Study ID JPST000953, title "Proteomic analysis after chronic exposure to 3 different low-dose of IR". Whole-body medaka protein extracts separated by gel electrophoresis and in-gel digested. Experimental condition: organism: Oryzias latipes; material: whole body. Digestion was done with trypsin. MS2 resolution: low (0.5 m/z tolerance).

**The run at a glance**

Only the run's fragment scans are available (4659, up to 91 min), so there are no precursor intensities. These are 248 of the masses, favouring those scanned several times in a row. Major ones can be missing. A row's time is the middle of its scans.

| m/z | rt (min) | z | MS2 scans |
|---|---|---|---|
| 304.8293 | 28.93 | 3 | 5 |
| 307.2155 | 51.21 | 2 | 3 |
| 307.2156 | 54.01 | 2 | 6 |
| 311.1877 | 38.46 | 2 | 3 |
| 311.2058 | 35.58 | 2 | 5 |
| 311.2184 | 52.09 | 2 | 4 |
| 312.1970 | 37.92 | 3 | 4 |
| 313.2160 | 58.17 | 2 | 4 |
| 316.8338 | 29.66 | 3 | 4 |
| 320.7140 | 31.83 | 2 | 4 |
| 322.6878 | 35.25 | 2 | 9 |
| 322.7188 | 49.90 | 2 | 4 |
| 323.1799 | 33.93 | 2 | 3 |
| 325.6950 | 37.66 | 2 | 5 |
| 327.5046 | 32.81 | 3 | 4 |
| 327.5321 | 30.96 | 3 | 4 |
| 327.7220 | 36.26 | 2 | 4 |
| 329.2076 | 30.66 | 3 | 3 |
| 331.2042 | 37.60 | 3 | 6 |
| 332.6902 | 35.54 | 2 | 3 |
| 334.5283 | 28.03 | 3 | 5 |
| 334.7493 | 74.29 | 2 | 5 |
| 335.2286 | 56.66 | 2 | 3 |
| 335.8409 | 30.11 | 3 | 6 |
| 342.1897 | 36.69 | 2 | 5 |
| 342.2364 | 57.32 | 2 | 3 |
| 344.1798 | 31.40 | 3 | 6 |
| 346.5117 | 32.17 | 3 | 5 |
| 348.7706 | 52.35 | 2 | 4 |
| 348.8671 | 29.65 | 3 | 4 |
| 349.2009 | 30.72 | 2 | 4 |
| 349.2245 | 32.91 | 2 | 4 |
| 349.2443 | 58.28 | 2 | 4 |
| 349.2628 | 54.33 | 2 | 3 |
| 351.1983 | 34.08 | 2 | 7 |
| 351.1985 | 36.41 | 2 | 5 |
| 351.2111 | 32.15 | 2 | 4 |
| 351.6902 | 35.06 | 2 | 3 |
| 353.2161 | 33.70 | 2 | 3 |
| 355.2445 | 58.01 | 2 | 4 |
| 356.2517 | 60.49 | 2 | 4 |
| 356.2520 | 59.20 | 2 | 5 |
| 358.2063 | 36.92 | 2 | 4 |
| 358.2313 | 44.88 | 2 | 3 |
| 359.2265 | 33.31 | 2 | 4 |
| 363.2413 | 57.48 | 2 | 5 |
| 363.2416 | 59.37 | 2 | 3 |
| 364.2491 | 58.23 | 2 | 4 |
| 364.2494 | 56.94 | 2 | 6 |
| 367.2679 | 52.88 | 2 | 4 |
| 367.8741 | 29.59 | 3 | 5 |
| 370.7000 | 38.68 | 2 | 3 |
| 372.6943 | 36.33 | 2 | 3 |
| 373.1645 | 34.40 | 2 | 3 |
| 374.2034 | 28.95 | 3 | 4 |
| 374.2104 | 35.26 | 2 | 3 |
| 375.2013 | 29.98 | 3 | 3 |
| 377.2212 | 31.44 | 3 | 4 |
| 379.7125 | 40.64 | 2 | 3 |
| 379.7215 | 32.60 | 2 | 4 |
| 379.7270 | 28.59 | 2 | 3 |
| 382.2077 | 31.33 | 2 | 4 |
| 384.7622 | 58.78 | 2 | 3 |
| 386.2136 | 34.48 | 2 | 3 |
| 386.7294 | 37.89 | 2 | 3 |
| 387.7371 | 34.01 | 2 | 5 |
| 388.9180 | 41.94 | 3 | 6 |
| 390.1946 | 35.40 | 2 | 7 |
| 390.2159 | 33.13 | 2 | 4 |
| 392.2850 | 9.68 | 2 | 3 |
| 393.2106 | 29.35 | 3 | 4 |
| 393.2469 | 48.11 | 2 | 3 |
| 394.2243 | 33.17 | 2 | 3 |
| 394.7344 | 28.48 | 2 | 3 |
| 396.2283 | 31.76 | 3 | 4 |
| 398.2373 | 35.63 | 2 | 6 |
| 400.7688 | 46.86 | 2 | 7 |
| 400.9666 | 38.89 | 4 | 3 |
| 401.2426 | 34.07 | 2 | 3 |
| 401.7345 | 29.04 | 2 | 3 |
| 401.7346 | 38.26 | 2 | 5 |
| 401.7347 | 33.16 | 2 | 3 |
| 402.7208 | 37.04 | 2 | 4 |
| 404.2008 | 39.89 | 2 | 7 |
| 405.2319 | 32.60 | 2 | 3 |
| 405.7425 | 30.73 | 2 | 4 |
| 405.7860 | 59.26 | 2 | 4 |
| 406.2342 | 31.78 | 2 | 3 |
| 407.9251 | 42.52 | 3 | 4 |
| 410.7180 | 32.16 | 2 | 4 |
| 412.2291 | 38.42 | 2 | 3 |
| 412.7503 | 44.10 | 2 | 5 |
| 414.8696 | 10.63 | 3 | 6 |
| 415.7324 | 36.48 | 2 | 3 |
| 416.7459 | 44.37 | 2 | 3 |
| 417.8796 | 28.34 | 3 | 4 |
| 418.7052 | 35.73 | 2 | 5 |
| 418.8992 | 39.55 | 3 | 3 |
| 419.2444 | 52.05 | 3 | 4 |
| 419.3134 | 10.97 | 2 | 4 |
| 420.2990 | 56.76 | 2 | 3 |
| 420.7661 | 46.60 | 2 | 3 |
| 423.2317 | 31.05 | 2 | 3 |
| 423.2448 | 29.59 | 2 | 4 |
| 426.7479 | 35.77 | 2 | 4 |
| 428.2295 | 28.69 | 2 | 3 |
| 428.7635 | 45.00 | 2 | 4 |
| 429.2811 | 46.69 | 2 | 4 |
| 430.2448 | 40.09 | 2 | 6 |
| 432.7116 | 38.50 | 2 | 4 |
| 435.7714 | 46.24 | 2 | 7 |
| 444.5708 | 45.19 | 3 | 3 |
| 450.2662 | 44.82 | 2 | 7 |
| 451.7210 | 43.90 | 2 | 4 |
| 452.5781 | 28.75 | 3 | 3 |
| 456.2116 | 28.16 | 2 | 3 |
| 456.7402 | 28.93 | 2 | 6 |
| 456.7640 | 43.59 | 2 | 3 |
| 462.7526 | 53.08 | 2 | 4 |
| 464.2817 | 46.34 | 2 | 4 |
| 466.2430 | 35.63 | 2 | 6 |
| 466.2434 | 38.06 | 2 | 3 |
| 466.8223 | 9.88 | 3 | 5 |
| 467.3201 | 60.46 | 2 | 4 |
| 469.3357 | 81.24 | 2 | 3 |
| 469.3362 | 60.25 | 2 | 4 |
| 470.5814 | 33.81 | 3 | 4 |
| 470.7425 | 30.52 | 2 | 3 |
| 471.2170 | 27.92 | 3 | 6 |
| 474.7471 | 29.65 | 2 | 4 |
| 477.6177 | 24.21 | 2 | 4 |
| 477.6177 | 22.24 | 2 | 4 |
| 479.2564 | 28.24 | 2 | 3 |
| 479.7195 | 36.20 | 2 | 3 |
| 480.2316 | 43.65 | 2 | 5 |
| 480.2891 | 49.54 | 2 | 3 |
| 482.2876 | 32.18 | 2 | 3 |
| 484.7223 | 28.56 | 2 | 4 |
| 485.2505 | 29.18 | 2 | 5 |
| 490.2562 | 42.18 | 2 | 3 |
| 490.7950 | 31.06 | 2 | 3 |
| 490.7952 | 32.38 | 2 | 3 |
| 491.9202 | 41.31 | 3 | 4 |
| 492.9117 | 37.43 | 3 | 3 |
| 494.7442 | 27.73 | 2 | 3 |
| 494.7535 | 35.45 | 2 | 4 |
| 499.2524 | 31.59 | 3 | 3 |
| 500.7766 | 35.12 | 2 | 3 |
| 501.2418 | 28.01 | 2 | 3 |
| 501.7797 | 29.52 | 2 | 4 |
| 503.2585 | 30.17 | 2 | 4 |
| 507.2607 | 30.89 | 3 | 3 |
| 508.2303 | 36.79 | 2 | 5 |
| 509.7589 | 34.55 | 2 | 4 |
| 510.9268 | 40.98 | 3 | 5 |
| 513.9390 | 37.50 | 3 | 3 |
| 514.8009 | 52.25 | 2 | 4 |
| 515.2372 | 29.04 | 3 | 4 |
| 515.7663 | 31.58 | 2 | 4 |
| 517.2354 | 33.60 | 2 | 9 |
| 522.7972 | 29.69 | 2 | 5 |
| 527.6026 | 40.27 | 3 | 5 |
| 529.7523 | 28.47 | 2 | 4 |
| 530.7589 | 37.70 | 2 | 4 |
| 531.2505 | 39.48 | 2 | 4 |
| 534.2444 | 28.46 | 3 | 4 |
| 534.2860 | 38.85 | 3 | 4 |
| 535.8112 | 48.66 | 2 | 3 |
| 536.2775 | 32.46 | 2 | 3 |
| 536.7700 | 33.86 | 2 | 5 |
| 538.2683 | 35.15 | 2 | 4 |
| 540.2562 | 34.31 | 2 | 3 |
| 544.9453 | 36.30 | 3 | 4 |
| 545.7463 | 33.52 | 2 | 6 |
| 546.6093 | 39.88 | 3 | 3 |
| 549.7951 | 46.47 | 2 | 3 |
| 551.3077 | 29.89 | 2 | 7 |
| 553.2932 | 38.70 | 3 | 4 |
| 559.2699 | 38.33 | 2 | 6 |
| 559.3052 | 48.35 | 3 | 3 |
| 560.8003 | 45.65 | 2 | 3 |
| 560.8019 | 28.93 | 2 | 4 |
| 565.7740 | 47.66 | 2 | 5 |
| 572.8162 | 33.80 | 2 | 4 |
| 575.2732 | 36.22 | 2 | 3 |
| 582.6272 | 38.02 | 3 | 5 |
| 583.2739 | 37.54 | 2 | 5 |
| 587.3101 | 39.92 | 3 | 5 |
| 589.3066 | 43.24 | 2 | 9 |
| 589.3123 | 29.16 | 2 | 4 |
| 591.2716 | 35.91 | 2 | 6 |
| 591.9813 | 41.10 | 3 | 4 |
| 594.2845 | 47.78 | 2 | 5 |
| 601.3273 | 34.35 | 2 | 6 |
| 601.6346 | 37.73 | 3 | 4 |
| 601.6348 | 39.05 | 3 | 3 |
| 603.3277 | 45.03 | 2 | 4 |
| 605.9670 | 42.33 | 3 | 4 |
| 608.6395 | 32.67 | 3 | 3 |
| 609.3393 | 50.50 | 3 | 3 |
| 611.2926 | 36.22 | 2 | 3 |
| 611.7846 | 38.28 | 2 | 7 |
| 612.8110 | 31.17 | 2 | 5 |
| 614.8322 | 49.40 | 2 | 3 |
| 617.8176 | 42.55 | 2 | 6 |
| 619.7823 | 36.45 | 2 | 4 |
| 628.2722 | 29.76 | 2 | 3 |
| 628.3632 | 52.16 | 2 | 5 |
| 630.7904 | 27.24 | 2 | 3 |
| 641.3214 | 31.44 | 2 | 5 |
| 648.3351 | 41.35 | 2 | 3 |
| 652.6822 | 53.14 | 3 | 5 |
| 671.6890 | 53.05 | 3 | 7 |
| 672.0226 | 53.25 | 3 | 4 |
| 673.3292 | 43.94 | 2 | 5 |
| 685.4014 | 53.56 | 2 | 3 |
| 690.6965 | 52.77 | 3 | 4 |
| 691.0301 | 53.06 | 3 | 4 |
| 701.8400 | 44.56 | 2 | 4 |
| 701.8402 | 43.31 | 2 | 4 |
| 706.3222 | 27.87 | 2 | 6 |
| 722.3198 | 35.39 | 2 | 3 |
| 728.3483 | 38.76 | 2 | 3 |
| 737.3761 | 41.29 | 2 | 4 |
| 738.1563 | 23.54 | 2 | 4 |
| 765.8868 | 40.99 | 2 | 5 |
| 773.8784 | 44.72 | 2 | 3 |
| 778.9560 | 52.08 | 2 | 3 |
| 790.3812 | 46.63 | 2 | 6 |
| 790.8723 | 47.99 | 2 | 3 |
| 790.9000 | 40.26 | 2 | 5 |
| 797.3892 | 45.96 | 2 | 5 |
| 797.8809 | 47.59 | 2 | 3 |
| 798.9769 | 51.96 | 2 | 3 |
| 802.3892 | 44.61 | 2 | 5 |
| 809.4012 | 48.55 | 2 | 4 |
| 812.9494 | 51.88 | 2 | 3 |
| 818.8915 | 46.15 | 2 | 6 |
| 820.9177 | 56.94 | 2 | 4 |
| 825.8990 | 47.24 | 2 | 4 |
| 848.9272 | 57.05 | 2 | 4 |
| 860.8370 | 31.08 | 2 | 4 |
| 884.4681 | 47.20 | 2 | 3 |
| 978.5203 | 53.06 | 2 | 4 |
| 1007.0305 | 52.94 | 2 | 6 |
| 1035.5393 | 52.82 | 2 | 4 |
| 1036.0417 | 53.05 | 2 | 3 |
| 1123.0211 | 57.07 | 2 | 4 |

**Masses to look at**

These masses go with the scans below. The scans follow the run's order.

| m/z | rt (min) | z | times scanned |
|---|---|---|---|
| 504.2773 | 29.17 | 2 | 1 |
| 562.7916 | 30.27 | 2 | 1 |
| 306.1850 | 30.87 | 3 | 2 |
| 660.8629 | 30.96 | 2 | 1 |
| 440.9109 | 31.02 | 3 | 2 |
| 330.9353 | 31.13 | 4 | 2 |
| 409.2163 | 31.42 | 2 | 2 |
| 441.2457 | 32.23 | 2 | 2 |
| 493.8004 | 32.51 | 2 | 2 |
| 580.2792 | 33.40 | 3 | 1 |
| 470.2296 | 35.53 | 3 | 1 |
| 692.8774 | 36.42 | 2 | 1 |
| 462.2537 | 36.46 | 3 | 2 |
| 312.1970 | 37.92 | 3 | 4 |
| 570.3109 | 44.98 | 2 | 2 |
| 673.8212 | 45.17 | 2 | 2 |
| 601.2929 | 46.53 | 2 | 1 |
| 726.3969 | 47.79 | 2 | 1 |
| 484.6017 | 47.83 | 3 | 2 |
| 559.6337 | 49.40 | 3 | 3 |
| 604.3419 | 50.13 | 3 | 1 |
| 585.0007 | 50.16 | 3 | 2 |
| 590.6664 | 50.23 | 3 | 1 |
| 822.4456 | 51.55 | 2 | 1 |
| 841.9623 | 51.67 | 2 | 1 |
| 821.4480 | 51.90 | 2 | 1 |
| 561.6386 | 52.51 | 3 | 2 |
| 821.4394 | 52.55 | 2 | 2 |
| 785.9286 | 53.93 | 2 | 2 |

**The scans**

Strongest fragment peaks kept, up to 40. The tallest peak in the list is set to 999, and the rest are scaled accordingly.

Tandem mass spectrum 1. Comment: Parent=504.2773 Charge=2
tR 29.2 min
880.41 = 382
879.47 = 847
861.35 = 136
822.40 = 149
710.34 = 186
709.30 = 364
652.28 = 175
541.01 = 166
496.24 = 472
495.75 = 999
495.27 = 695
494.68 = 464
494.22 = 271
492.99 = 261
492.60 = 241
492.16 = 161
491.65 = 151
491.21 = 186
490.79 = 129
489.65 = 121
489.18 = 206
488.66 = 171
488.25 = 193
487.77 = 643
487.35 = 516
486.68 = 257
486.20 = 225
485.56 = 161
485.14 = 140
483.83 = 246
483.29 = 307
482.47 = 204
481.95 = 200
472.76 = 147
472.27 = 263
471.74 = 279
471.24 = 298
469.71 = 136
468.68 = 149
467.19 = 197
Candidate: KGIGPAYSSK
Certainty: almost certain, 99%
Competing matches: none
Fragment annotation: y4-NH3 at 467.19, parent-H2O^2+ at 495.27, y6 at 652.28, y7 at 709.30, y7 isotope at 710.34, y8 at 822.40, b9 at 861.35, y9 at 879.47, y9 isotope at 880.41

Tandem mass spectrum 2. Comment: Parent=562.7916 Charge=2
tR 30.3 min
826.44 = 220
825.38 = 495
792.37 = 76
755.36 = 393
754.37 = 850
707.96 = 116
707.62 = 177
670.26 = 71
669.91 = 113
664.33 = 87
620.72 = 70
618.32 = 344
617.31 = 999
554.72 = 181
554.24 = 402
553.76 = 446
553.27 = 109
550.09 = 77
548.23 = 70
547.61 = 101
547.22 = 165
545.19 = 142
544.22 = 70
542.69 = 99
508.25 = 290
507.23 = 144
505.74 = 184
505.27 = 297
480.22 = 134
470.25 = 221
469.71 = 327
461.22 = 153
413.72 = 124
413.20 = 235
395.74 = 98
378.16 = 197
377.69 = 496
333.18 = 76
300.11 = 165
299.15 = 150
Candidate: N[+0.9840]ALAHGVQSAR
Certainty: highly likely, 95%
Competing matches: none
Fragment annotation: b3 at 300.11, y3 at 333.18, y7^2+ at 377.69, y8^2+ at 413.20, y4 at 461.22, y9^2+ at 469.71, a5 at 480.22, y10^2+ at 505.27, b5 at 508.25, b6-H2O at 547.22, parent-H2O^2+ at 553.76, y6 at 617.31, y6 isotope at 618.32, b7 at 664.33, y7 at 754.37, y7 isotope at 755.36, b8 at 792.37, y8 at 825.38, y8 isotope at 826.44

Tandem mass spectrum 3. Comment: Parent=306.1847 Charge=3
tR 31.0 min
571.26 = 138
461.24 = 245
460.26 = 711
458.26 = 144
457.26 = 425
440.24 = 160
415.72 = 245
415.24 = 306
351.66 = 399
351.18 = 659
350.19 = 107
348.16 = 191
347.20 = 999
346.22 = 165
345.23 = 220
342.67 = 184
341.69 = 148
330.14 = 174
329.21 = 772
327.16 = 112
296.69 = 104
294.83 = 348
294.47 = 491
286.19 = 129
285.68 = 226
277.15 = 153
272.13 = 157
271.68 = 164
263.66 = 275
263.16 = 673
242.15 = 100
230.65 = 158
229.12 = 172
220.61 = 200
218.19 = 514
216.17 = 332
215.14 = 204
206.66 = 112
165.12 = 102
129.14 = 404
Candidate: SKIQLEAK
Certainty: almost certain, 99%
Competing matches: none
Fragment annotation: y1-H2O at 129.14, b3^2+ at 165.12, b2 at 216.17, y2 at 218.19, b4^2+ at 229.12, y4^2+ at 230.65, b5^2+ or y5-H2O^2+ at 285.68, y5^2+ at 294.47, b3 at 329.21, y3 at 347.20, b6^2+ at 350.19, y6^2+ at 351.18, y7^2+ at 415.24, b4 at 457.26, b4 isotope at 458.26, y4 at 460.26, y4 isotope at 461.24, y5-NH3 at 571.26

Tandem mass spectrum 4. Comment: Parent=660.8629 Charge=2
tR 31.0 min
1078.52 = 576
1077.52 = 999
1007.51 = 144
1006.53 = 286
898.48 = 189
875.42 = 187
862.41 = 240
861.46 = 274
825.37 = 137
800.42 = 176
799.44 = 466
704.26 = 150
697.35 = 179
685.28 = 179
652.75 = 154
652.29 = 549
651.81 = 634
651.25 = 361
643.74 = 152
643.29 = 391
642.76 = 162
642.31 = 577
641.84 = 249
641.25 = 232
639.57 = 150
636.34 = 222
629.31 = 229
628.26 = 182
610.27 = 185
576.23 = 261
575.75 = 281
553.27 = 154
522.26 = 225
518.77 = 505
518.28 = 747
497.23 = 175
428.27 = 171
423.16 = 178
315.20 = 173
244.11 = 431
Candidate: AVDHVNKEIAPK
Certainty: almost certain, 99%
Competing matches: none
Fragment annotation: y2 at 244.11, y3 at 315.20, b4 at 423.16, y4 at 428.27, y9^2+ at 518.28, b5 at 522.26, y10^2+ at 575.75, b6 at 636.34, parent-H2O^2+ at 651.81, y6 at 685.28, y7 at 799.44, y7 isotope at 800.42, b8-H2O at 875.42, y8 at 898.48, b9 at 1006.53, b9 isotope at 1007.51, b10 at 1077.52, b10 isotope at 1078.52

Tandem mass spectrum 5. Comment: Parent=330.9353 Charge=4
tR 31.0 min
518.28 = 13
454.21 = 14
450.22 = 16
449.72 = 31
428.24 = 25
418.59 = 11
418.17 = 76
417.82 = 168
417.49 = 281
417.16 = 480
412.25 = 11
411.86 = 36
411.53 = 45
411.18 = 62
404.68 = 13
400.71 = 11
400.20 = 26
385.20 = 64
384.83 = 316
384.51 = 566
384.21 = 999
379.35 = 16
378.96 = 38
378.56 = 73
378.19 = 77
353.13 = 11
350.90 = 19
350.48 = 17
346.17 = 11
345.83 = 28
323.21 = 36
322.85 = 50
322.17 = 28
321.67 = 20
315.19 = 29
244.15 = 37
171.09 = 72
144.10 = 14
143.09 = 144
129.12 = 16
Same neutral mass as scan 4, in a different charge state and at about the same time. Recurring here: that scan's y2, y3 and y4.
Candidate: AVDHVNKEIAPK
Certainty: almost certain, 99%
Competing matches: none
Fragment annotation: a2 at 143.09, b2 at 171.09, y2 at 244.15, y3 at 315.19, y10^3+ at 384.21, y7^2+ at 400.20, y11^3+ at 417.16, y4 at 428.24, y8^2+ at 449.72

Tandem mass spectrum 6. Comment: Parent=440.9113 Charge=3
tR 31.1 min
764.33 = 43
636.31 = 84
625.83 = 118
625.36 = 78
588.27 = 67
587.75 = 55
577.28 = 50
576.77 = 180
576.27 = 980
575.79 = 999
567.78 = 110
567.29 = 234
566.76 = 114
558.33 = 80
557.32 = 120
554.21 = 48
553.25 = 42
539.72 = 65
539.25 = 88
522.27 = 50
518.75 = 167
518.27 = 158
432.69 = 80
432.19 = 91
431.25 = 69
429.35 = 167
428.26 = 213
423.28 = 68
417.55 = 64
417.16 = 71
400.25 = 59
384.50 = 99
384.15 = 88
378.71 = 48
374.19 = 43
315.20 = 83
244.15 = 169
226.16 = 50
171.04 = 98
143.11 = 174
The same neutral mass as scan 5, at another charge and at about the same time. The peaks in common include scan 5's b2, y2, y3, y4, y7^2+ and y10^3+.
Candidate: AVDHVNKEIAPK
Certainty: almost certain, 99%
Competing matches: none
Fragment annotation: a2 at 143.11, b2 at 171.04, y2-H2O at 226.16, y2 at 244.15, y3 at 315.20, y10^3+ at 384.50, y7^2+ at 400.25, b4 at 423.28, y4 at 428.26, y9^2+ at 518.75, b5 at 522.27, b10^2+ or y5-H2O at 539.25, y5 at 557.32, y10-H2O^2+ at 566.76, y10^2+ at 575.79, b11^2+ at 587.75, y11^2+ at 625.83, b6 at 636.31, b7 at 764.33

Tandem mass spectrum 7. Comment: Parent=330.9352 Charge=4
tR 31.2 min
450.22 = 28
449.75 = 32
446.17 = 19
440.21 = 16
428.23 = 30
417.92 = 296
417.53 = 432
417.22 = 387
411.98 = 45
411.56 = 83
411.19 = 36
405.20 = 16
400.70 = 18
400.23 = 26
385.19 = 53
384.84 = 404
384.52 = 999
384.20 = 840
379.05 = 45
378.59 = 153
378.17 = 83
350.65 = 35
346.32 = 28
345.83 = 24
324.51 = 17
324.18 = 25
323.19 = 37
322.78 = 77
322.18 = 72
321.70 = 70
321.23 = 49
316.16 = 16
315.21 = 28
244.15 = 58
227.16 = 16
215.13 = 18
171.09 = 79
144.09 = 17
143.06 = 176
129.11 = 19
The same neutral mass as scan 6, in a different charge state and at about the same time. The peaks in common include scan 6's b2, y2, y3, y4, y7^2+ and y10^3+.
Candidate: AVDHVNKEIAPK
Certainty: almost certain, 99%
Competing matches: none
Fragment annotation: a2 at 143.06, b2 at 171.09, y2 at 244.15, y3 at 315.21, y10-H2O^3+ or y10-NH3^3+ at 378.59, y10^3+ at 384.52, y7^2+ at 400.23, y11-H2O^3+ or y11-NH3^3+ at 411.56, y11^3+ at 417.53, y4 at 428.23, y8^2+ at 449.75

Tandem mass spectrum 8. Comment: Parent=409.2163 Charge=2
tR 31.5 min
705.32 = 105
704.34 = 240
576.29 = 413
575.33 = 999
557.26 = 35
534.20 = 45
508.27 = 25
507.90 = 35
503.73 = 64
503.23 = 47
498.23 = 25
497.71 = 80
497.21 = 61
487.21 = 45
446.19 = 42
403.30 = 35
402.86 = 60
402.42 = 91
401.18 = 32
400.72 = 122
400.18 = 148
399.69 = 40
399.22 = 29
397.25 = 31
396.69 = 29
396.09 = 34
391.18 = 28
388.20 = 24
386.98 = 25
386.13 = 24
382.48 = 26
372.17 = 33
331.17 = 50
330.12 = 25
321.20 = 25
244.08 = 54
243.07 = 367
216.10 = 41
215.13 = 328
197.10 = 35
Candidate: IEDELAK
Certainty: less likely, 35%
Competing matches: EIEDLAK (less likely, 10%); ELEDIAK (less likely, 10%)
Fragment annotation under the best match: a2 at 215.13, b2 at 243.07, a3 at 330.12, y3 at 331.17, parent-H2O^2+ at 400.18, b4 at 487.21, y5-H2O at 557.26, y5 at 575.33, y5 isotope at 576.29, y6 at 704.34, y6 isotope at 705.32

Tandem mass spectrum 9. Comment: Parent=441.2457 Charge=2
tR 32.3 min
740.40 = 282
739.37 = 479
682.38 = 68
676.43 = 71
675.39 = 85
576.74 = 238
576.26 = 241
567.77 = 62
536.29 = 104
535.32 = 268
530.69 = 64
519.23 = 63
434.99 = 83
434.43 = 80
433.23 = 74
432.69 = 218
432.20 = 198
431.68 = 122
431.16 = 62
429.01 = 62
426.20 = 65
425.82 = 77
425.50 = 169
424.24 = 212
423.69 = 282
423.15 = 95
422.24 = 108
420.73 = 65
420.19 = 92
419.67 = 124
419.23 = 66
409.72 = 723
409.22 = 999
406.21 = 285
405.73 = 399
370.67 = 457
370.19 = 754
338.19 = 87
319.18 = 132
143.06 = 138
Candidate: AAGFLM[+15.9949]KK
Certainty: almost certain, 99%
Competing matches: none
Fragment annotation: b2 at 143.06, a4 at 319.18, y6^2+ at 370.19, y7^2+ at 405.73, y3 at 422.24, parent-H2O^2+ at 432.20, y4 at 535.32, y4 isotope at 536.29, y5 at 682.38, y6 at 739.37, y6 isotope at 740.40

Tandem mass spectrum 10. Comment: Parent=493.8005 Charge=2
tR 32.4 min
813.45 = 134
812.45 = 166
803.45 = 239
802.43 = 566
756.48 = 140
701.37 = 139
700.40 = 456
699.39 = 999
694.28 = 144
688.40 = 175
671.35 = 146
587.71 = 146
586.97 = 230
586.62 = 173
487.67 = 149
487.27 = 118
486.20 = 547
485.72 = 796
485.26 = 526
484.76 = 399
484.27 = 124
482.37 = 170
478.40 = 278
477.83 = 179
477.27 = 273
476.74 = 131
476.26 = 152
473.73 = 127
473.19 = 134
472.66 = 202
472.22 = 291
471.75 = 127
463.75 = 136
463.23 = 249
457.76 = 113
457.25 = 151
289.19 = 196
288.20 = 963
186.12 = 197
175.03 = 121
Candidate: SSLINAILR
Certainty: highly likely, 95%
Competing matches: none
Fragment annotation: b2 or y1 at 175.03, y2 or b3 at 288.20, y4 at 472.22, parent-H2O^2+ at 485.26, parent-NH3^2+ at 485.72, y6 or b7 at 699.39, y7 or b8 at 812.45

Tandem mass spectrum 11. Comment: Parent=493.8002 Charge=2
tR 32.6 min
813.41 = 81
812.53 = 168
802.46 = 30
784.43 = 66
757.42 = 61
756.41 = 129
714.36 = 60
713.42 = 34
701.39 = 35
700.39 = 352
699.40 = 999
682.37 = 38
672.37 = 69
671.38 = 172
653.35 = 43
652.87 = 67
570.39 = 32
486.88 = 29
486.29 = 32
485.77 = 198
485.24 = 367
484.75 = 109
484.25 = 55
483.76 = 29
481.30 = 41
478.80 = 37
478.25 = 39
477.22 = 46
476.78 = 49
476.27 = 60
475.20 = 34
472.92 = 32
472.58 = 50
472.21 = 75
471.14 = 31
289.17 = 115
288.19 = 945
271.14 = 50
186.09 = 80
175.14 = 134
Candidate: SSLINAILR
Certainty: highly likely, 90%
Competing matches: none
Fragment annotation: y1 or b2 at 175.14, y2 or b3 at 288.19, parent-H2O^2+ at 485.24, parent-NH3^2+ at 485.77, a7 at 671.38, y6 or b7 at 699.40, y7 or b8 at 812.53

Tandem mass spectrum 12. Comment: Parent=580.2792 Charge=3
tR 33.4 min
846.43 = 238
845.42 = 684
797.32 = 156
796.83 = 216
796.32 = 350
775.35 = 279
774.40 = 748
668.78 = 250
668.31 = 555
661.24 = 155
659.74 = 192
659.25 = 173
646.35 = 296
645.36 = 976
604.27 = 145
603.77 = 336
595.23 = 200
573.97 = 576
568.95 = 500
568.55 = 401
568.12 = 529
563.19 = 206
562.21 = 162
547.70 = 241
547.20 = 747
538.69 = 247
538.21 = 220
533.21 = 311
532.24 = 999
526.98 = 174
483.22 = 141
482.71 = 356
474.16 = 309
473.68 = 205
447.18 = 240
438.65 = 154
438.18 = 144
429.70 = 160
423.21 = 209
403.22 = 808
Candidate: QKYEESQAELEGAQK isolated at M+1
Certainty: almost certain, 99%
Competing matches: none
Fragment annotation: y4 at 403.22, y8^2+ at 423.21, b7-H2O^2+ at 438.18, b7^2+ at 447.18, b8-H2O^2+ at 473.68, b8^2+ at 482.71, y5 at 532.24, y5 isotope at 533.21, b9-H2O^2+ at 538.21, b9^2+ at 547.20, parent-H2O^3+ at 573.97, b10^2+ at 603.77, y6 at 645.36, y6 isotope at 646.35, b5-NH3 at 661.24, b11^2+ at 668.31, y7 at 774.40, y7 isotope at 775.35, b14^2+ at 796.32, y8 at 845.42, y8 isotope at 846.43

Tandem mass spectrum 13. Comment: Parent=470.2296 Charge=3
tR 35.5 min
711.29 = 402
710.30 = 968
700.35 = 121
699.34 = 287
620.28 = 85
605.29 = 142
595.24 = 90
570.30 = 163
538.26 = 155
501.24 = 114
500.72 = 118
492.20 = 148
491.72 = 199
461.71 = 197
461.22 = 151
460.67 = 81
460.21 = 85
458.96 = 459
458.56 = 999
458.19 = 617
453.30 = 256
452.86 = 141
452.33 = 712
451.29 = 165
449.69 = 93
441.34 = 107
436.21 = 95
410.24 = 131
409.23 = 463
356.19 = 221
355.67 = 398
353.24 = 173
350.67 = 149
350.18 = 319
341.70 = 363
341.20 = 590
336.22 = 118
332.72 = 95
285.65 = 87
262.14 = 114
Candidate: ARLQTEN[+0.9840]GEFSR
Certainty: almost certain, 98%
Competing matches: none
Fragment annotation: y2 at 262.14, b5^2+ at 285.65, b3 at 341.20, b6^2+ at 350.18, y6^2+ at 355.67, y3 at 409.23, y3 isotope at 410.24, b8^2+ at 436.21, b4-H2O at 451.29, b9^2+ at 500.72, y4 at 538.26, b5 at 570.30, y5 at 595.24, b6 at 699.34, b6 isotope at 700.35, y6 at 710.30, y6 isotope at 711.29

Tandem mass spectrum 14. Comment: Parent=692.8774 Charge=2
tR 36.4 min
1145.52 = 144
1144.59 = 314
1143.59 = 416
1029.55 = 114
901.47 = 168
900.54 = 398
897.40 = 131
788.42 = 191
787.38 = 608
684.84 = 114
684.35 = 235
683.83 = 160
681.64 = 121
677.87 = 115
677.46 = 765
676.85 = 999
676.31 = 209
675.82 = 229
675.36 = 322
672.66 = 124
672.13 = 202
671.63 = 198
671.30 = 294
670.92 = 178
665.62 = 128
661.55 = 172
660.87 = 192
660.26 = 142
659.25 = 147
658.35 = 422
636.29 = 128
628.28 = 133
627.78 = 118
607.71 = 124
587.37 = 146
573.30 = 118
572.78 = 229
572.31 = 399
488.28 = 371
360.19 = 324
Candidate: LQNEIEAVKGQR
Certainty: almost certain, 99%
Competing matches: none
Fragment annotation: y3 at 360.19, y4 at 488.28, y10^2+ at 572.31, y5 at 587.37, y11^2+ at 636.29, y6 at 658.35, y6 isotope at 659.25, parent-H2O^2+ at 683.83, y7 at 787.38, y7 isotope at 788.42, b8 at 897.40, y8 at 900.54, y8 isotope at 901.47, y9 at 1029.55, y10 at 1143.59, y10 isotope at 1144.59

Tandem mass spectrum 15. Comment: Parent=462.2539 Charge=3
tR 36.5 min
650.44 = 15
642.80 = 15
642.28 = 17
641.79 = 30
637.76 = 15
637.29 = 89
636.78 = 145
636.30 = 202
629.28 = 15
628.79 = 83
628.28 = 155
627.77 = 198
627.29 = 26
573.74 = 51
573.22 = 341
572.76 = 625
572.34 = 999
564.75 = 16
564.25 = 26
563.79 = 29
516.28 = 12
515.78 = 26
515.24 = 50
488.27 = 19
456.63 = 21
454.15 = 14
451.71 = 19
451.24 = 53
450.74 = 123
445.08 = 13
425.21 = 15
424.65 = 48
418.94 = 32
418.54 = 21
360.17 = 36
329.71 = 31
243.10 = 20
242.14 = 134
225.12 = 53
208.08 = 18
The same neutral mass as scan 14, at another charge and at about the same time. Recurring here: scan 14's y3, y10^2+ and y11^2+.
Candidate: LQNEIEAVKGQR
Certainty: almost certain, 99%
Competing matches: none
Fragment annotation: b2-NH3 at 225.12, b2 at 242.14, y6^2+ at 329.71, y3 at 360.17, y8^2+ at 450.74, y9^2+ at 515.24, y10^2+ at 572.34, y11-H2O^2+ or y11-NH3^2+ at 627.77, y11^2+ at 636.30

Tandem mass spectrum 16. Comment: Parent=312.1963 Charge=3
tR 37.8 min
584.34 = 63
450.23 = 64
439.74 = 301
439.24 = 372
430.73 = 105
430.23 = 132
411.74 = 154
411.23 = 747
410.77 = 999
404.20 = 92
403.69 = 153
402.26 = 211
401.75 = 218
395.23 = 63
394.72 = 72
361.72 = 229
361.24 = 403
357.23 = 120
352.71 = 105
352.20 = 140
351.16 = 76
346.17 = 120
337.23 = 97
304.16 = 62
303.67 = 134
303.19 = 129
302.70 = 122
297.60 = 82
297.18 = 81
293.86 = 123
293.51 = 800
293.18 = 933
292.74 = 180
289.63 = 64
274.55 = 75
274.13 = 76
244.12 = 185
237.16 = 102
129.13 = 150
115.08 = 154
Candidate: GGVHVKLPK
Certainty: almost certain, 99%
Competing matches: none
Fragment annotation: b2 at 115.08, y1-H2O at 129.13, y2 at 244.12, b6^2+ at 289.63, y5^2+ at 292.74, y8^3+ at 293.51, b7-H2O^2+ at 337.23, b7^2+ at 346.17, b4 at 351.16, y3 at 357.23, y6^2+ at 361.24, b8^2+ at 394.72, y7^2+ at 410.77, y8^2+ at 439.24, b5 at 450.23, y5 at 584.34

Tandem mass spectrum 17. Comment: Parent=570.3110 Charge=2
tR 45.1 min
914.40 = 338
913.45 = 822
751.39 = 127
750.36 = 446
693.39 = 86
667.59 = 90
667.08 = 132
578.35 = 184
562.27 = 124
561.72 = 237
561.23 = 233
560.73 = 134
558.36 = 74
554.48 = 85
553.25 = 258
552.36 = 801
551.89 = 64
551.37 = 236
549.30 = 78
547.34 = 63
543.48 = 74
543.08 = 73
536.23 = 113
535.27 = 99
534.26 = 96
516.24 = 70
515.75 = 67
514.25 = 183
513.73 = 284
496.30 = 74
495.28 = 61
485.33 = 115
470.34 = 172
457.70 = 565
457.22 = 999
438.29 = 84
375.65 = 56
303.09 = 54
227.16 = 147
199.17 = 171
Candidate: ILYGDFKQR
Certainty: almost certain, 99%
Competing matches: none
Fragment annotation: a2 at 199.17, b2 at 227.16, y2 at 303.09, y6^2+ at 375.65, y7^2+ at 457.22, y8^2+ at 513.73, a5 at 534.26, y4 at 578.35, y5 at 693.39, y6 at 750.36, y6 isotope at 751.39, y7 at 913.45, y7 isotope at 914.40

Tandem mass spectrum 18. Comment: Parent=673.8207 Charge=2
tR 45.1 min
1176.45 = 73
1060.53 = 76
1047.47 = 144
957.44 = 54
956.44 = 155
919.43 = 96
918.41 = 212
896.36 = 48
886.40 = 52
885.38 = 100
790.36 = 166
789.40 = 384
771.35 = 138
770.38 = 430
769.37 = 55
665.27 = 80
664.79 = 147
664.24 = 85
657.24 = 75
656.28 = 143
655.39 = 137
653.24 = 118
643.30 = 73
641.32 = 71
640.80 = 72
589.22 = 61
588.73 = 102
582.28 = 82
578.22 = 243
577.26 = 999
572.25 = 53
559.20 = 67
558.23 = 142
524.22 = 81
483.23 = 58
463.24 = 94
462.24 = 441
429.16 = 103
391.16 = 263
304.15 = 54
Candidate: VAEQ[+0.9840]ELVDASER
Certainty: almost certain, 99%
Competing matches: none
Fragment annotation: y2 at 304.15, y3 at 391.16, b4 at 429.16, y4 at 462.24, y4 isotope at 463.24, y9^2+ at 524.22, b5 at 558.23, y5 at 577.26, y5 isotope at 578.22, y10^2+ at 588.73, a6 at 643.30, b6-H2O at 653.24, parent-H2O^2+ at 664.79, b7 at 770.38, y7 at 789.40, y7 isotope at 790.36, b8 at 885.38, b8 isotope at 886.40, y8 at 918.41, y8 isotope at 919.43, b9 at 956.44, b9 isotope at 957.44, y9 at 1047.47, y10 at 1176.45

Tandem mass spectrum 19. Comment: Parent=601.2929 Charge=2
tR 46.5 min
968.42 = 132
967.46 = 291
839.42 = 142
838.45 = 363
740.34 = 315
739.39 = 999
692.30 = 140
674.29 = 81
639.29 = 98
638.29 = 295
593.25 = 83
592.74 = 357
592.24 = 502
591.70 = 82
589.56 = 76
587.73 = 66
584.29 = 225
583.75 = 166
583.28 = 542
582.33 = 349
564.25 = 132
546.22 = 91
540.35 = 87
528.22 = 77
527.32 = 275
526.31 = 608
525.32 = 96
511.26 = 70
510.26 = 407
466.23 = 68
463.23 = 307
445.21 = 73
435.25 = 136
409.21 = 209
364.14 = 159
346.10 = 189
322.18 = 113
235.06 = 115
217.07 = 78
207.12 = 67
Candidate: FSEVTQTSFR
Certainty: almost certain, 99%
Competing matches: none
Fragment annotation: a2 at 207.12, b2-H2O at 217.07, b2 at 235.06, y2 at 322.18, b3-H2O at 346.10, b3 at 364.14, y3 at 409.21, a4 at 435.25, b4-H2O at 445.21, b4 at 463.23, y4 at 510.26, y4 isotope at 511.26, b5-H2O at 546.22, b5 at 564.25, parent-H2O^2+ at 592.24, y5 at 638.29, y5 isotope at 639.29, b6-H2O at 674.29, b6 at 692.30, y6 at 739.39, y6 isotope at 740.34, y7 at 838.45, y7 isotope at 839.42, y8 at 967.46, y8 isotope at 968.42

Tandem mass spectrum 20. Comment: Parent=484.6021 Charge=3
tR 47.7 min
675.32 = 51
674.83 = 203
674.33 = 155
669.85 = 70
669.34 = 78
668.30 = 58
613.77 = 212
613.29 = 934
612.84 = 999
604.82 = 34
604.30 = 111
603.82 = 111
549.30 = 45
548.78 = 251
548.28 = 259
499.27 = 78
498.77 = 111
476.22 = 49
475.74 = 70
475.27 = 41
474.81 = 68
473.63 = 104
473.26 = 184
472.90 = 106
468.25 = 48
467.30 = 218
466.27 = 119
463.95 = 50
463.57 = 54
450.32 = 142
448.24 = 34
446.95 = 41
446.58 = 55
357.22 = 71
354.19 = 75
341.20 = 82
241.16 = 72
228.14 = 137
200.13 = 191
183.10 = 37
Candidate: NLEVTVKDLQHR
Certainty: almost certain, 99%
Competing matches: none
Fragment annotation: a2 at 200.13, b2 at 228.14, b3 at 357.22, y7^2+ at 448.24, b8^2+ at 450.32, y8^2+ at 498.77, y9^2+ at 548.28, y10-H2O^2+ at 603.82, y10^2+ at 612.84, y5 at 668.30, y11^2+ at 669.34

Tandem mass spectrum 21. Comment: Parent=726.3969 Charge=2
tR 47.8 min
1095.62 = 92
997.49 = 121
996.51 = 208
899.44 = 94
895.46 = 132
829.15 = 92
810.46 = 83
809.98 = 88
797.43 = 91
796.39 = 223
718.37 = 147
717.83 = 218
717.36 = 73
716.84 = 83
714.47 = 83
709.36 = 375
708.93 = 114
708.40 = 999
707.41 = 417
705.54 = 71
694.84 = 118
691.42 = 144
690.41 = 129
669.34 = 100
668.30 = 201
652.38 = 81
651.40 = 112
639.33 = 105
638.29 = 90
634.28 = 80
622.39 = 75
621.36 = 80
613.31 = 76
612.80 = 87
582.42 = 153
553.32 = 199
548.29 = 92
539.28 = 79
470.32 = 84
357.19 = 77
Same neutral mass as scan 20, in a different charge state and at about the same time. The peaks in common include scan 20's b3, y5, y9^2+ and y10^2+.
Candidate: NLEVTVKDLQHR
Certainty: almost certain, 99%
Competing matches: none
Fragment annotation: b3 at 357.19, b5-H2O at 539.28, y9^2+ at 548.29, y4 at 553.32, y10^2+ at 612.80, b6-H2O at 638.29, b6-NH3 or b11^2+ at 639.33, y5 at 668.30, y5 isotope at 669.34, parent-H2O^2+ at 717.36, y6 at 796.39, y6 isotope at 797.43, y7 at 895.46, b8 at 899.44, y8 at 996.51, y8 isotope at 997.49, y9 at 1095.62

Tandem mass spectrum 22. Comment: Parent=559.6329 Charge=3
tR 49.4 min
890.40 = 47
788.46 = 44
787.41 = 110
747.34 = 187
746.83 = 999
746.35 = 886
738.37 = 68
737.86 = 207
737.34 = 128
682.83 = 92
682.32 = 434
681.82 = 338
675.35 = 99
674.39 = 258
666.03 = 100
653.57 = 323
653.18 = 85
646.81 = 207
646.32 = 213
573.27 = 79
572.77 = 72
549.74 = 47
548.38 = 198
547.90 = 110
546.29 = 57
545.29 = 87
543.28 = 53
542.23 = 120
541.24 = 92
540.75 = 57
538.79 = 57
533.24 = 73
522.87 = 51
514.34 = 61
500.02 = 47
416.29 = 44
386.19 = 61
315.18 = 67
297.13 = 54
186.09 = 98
Candidate: GKQ[+0.9840]AFTQQIEELKR
Certainty: highly likely, 95%
Competing matches: none
Fragment annotation: b2 at 186.09, b3-H2O at 297.13, b3 at 315.18, b4 at 386.19, y3 at 416.29, b5 at 533.24, y4 at 545.29, y9^2+ at 573.27, y10^2+ at 646.32, y5 at 674.39, y5 isotope at 675.35, y11^2+ at 682.32, y12-H2O^2+ at 737.34, y12^2+ at 746.83, y6 at 787.41, y6 isotope at 788.46, b8 at 890.40

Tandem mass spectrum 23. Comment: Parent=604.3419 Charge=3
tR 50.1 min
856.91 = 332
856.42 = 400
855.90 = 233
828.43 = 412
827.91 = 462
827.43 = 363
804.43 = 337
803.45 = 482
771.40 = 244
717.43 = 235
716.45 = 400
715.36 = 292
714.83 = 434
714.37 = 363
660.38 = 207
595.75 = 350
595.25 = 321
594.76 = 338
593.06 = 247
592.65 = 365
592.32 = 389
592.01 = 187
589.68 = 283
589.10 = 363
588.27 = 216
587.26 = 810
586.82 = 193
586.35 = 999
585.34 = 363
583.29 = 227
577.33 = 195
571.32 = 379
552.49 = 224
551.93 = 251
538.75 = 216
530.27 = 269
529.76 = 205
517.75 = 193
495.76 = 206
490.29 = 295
Candidate: VNLLHSQNTSLLSQKK isolated at M+1
Certainty: more likely than not, 65%
Competing matches: none
Fragment annotation: y4 at 490.29, y15^3+ at 571.32, b5 at 577.33, y6 at 716.45, y6 isotope at 717.43, y7 at 803.45, y15^2+ at 856.42

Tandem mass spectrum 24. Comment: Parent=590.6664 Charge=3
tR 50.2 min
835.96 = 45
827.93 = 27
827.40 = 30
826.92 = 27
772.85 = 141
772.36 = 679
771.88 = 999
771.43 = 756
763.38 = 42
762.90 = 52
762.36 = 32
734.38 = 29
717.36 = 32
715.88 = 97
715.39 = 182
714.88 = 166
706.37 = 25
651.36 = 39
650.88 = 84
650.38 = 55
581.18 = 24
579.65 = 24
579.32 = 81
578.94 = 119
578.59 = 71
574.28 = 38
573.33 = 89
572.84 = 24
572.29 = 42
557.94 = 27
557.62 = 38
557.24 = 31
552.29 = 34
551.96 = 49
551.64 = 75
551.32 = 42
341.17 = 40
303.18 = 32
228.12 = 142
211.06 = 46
Candidate: VQLELNQVKGEIDRK isolated at M+1
Certainty: highly likely, 90%
Competing matches: none
Fragment annotation: b2-NH3 at 211.06, b2 at 228.12, y2 at 303.18, b3 at 341.17, y11^2+ at 650.38, y12^2+ at 715.39, y6 at 717.36, y13^2+ at 771.88

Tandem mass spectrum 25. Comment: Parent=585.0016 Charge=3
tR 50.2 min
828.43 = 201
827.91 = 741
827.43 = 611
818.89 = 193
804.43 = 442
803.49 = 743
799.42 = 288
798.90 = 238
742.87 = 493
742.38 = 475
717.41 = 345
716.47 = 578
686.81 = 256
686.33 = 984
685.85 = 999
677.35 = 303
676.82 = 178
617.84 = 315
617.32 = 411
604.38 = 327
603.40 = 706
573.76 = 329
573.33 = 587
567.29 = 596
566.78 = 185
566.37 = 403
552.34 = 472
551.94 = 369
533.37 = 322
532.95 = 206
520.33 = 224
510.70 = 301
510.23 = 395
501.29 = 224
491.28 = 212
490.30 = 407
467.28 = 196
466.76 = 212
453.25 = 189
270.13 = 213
Candidate: VGLLHSQNTSLINTKK
Certainty: about even, 50%
Competing matches: VGLLHSQNTSLLNTKK (about even, 50%)
The sequence fits with Ile and with Leu.
Fragment annotation under the best match: b3 at 270.13, y8^2+ at 453.25, b9-H2O^2+ at 466.76, y4 at 490.30, y9^2+ or b10-H2O^2+ at 510.23, b5 at 520.33, b11-H2O^2+ at 566.78, y10^2+ at 573.76, y5 at 603.40, y5 isotope at 604.38, y11^2+ at 617.32, y12^2+ at 685.85, y6 at 716.47, y6 isotope at 717.41, y13^2+ at 742.87, y14^2+ at 799.42, y7 at 803.49, y7 isotope at 804.43, y15^2+ at 827.91

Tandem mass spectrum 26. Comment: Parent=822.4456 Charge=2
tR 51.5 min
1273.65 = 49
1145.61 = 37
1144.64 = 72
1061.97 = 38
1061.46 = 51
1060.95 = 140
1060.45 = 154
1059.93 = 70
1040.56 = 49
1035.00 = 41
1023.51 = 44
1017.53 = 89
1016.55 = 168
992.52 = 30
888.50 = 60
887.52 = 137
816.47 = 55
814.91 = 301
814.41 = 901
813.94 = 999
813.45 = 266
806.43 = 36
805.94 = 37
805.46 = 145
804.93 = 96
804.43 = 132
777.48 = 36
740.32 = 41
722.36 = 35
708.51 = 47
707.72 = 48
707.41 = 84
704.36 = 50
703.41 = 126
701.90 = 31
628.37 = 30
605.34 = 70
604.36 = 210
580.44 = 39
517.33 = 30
Candidate: QLEEKEALVSQLTR
Certainty: almost certain, 99%
Competing matches: none
Fragment annotation: y4 at 517.33, y5 at 604.36, y5 isotope at 605.34, y12^2+ at 701.90, y6 at 703.41, y6 isotope at 704.36, b6-NH3 at 740.32, parent-H2O^2+ at 813.45, parent-NH3^2+ at 814.41, y7 at 816.47, y8 at 887.52, y8 isotope at 888.50, y9 at 1016.55, y9 isotope at 1017.53, b9-NH3 at 1023.51, b9 at 1040.56, y10 at 1144.64, y10 isotope at 1145.61, y11 at 1273.65

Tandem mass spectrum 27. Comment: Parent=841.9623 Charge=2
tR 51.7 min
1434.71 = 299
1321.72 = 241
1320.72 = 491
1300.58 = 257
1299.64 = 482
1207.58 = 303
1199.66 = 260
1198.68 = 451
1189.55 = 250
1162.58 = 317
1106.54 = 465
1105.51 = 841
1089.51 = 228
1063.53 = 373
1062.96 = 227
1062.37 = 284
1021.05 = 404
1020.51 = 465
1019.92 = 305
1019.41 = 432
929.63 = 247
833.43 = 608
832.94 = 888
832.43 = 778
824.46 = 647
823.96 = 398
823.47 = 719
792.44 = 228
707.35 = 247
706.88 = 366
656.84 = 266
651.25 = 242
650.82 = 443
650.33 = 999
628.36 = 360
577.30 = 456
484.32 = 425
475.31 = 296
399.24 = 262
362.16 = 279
Candidate: VNLLHSQNTSLLSQK isolated at M+1
Certainty: more likely than not, 65%
Competing matches: none
Fragment annotation: y3 at 362.16, y4 at 475.31, b5 at 577.30, b7 at 792.44, parent-H2O^2+ at 832.43, y10 at 1105.51, y10 isotope at 1106.54, b11-H2O at 1189.55, b11 at 1207.58, b12 at 1320.72, b12 isotope at 1321.72

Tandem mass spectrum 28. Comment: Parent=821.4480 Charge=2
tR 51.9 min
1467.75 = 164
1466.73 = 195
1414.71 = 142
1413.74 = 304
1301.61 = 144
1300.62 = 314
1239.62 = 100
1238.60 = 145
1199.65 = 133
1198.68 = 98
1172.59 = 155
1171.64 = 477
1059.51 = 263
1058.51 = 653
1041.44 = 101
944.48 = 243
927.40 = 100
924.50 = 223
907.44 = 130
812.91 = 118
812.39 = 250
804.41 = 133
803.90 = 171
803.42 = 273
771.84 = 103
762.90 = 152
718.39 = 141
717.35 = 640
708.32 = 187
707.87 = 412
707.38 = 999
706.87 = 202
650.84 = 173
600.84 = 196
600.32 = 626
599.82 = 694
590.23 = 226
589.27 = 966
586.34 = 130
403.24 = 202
Candidate: VQLELNQVKGEIDR isolated at M+1
Certainty: almost certain, 99%
Competing matches: none
Fragment annotation: y3 at 403.24, y10^2+ at 586.34, y5 at 589.27, y5 isotope at 590.23, y11^2+ at 650.84, y12^2+ at 707.38, y6 at 717.35, y6 isotope at 718.39, parent-NH3^2+ at 812.91, b8-NH3 at 907.44, b8 at 924.50, y8-NH3 at 927.40, y8 at 944.48, y9-NH3 at 1041.44, y9 at 1058.51, y9 isotope at 1059.51, y10 at 1171.64, y10 isotope at 1172.59, b11 at 1238.60, b11 isotope at 1239.62, y11 at 1300.62, y11 isotope at 1301.61, y12 at 1413.74, y12 isotope at 1414.71, b13 at 1466.73, b13 isotope at 1467.75

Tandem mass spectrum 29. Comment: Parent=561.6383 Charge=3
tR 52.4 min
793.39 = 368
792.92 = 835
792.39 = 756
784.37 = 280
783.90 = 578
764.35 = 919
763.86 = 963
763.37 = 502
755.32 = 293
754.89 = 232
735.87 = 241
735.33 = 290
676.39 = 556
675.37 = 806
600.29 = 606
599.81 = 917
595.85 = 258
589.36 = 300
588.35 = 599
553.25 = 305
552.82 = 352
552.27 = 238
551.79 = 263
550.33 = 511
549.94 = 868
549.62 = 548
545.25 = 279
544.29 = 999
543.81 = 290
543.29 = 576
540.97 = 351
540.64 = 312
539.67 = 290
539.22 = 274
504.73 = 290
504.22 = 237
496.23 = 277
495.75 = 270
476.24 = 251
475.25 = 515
Candidate: VN[+0.9840]LLHSQNTSLLSQK
Certainty: less likely, 20%
Competing matches: VNLLHSQ[+0.9840]NTSLLSQK (less likely, 15%)
The fragments leave the site open.
Fragment annotation under the best match: y4 at 475.25, b9-H2O^2+ at 495.75, b9^2+ at 504.73, y10^2+ at 553.25, y5 at 588.35, y5 isotope at 589.36, b11-H2O^2+ at 595.85, y6 at 675.37, y13^2+ at 735.33, y14^2+ at 792.39

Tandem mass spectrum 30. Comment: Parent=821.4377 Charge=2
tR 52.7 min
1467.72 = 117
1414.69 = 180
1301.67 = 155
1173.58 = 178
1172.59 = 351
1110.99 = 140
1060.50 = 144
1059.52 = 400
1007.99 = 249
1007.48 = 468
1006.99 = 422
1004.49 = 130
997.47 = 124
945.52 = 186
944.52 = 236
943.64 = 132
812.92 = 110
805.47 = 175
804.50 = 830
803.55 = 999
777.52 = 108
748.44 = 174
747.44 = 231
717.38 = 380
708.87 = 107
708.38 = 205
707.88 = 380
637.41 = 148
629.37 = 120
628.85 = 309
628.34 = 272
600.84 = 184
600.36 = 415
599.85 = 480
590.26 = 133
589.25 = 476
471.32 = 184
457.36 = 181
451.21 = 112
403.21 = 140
Candidate: VQLELN[+0.9840]QVKGEIDR
Certainty: about even, 55%
Competing matches: VQLELNQ[+0.9840]VKGEIDR (about even, 45%)
The fragments leave the site open.
Fragment annotation under the best match: y3 at 403.21, y5 at 589.25, y5 isotope at 590.26, y12^2+ at 707.88, y6 at 717.38, y8 at 944.52, y9 at 1059.52, y9 isotope at 1060.50, y10 at 1172.59, y10 isotope at 1173.58, y11 at 1301.67, y12 at 1414.69, b13 at 1467.72

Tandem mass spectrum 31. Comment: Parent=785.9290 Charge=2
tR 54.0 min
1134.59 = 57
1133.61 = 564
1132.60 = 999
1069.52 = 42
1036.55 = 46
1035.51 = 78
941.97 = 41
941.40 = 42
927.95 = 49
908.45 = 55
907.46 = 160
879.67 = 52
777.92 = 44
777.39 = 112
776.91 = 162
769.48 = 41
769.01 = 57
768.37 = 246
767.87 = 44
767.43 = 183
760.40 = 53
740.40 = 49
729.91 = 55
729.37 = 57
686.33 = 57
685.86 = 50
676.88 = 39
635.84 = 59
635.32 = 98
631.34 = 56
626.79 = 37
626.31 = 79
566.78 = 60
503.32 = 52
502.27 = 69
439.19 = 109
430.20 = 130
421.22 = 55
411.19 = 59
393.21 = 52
Candidate: LSTHPKFEEILTR
Certainty: almost certain, 99%
Competing matches: none
Fragment annotation: a4 at 411.19, b4-H2O at 421.22, b4 at 439.19, y4 at 502.27, y9^2+ at 566.78, y5 at 631.34, y10^2+ at 635.32, y11^2+ at 685.86, y12^2+ at 729.37, y6 at 760.40, parent-H2O^2+ at 776.91, y7 at 907.46, y7 isotope at 908.45, y8 at 1035.51, y8 isotope at 1036.55, b9 at 1069.52, y9 at 1132.60, y9 isotope at 1133.61

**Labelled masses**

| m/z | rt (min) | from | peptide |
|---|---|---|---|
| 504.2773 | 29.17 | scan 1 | KGIGPAYSSK |
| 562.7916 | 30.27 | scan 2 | N[+0.9840]ALAHGVQSAR |
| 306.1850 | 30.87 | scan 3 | SKIQLEAK |
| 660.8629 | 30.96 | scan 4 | AVDHVNKEIAPK |
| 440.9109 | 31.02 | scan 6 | AVDHVNKEIAPK |
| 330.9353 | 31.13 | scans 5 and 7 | AVDHVNKEIAPK |
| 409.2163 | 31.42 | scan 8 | IEDELAK (only a guess) |
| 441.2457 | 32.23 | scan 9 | AAGFLM[+15.9949]KK |
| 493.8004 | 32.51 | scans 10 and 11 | SSLINAILR |
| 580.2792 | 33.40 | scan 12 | QKYEESQAELEGAQK isolated at M+1 |
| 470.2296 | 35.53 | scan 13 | ARLQTEN[+0.9840]GEFSR |
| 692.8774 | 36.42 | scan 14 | LQNEIEAVKGQR |
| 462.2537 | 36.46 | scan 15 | LQNEIEAVKGQR |
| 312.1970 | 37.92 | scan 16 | GGVHVKLPK |
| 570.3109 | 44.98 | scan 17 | ILYGDFKQR |
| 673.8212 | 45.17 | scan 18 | VAEQ[+0.9840]ELVDASER |
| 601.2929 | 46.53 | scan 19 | FSEVTQTSFR |
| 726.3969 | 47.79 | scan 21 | NLEVTVKDLQHR |
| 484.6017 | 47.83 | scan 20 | NLEVTVKDLQHR |
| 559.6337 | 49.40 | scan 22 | GKQ[+0.9840]AFTQQIEELKR |
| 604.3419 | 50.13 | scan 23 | VNLLHSQNTSLLSQKK isolated at M+1 (uncertain) |
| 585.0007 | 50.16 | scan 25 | VGLLHSQNTSLINTKK (I or L uncertain) |
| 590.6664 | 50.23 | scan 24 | VQLELNQVKGEIDRK isolated at M+1 |
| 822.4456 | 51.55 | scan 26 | QLEEKEALVSQLTR |
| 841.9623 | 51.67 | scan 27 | VNLLHSQNTSLLSQK isolated at M+1 (uncertain) |
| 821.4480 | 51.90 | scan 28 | VQLELNQVKGEIDR isolated at M+1 |
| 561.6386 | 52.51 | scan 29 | VN[+0.9840]LLHSQNTSLLSQK (only a guess) |
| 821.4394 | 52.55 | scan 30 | VQLELN[+0.9840]QVKGEIDR (site uncertain) |
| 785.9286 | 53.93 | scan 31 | LSTHPKFEEILTR |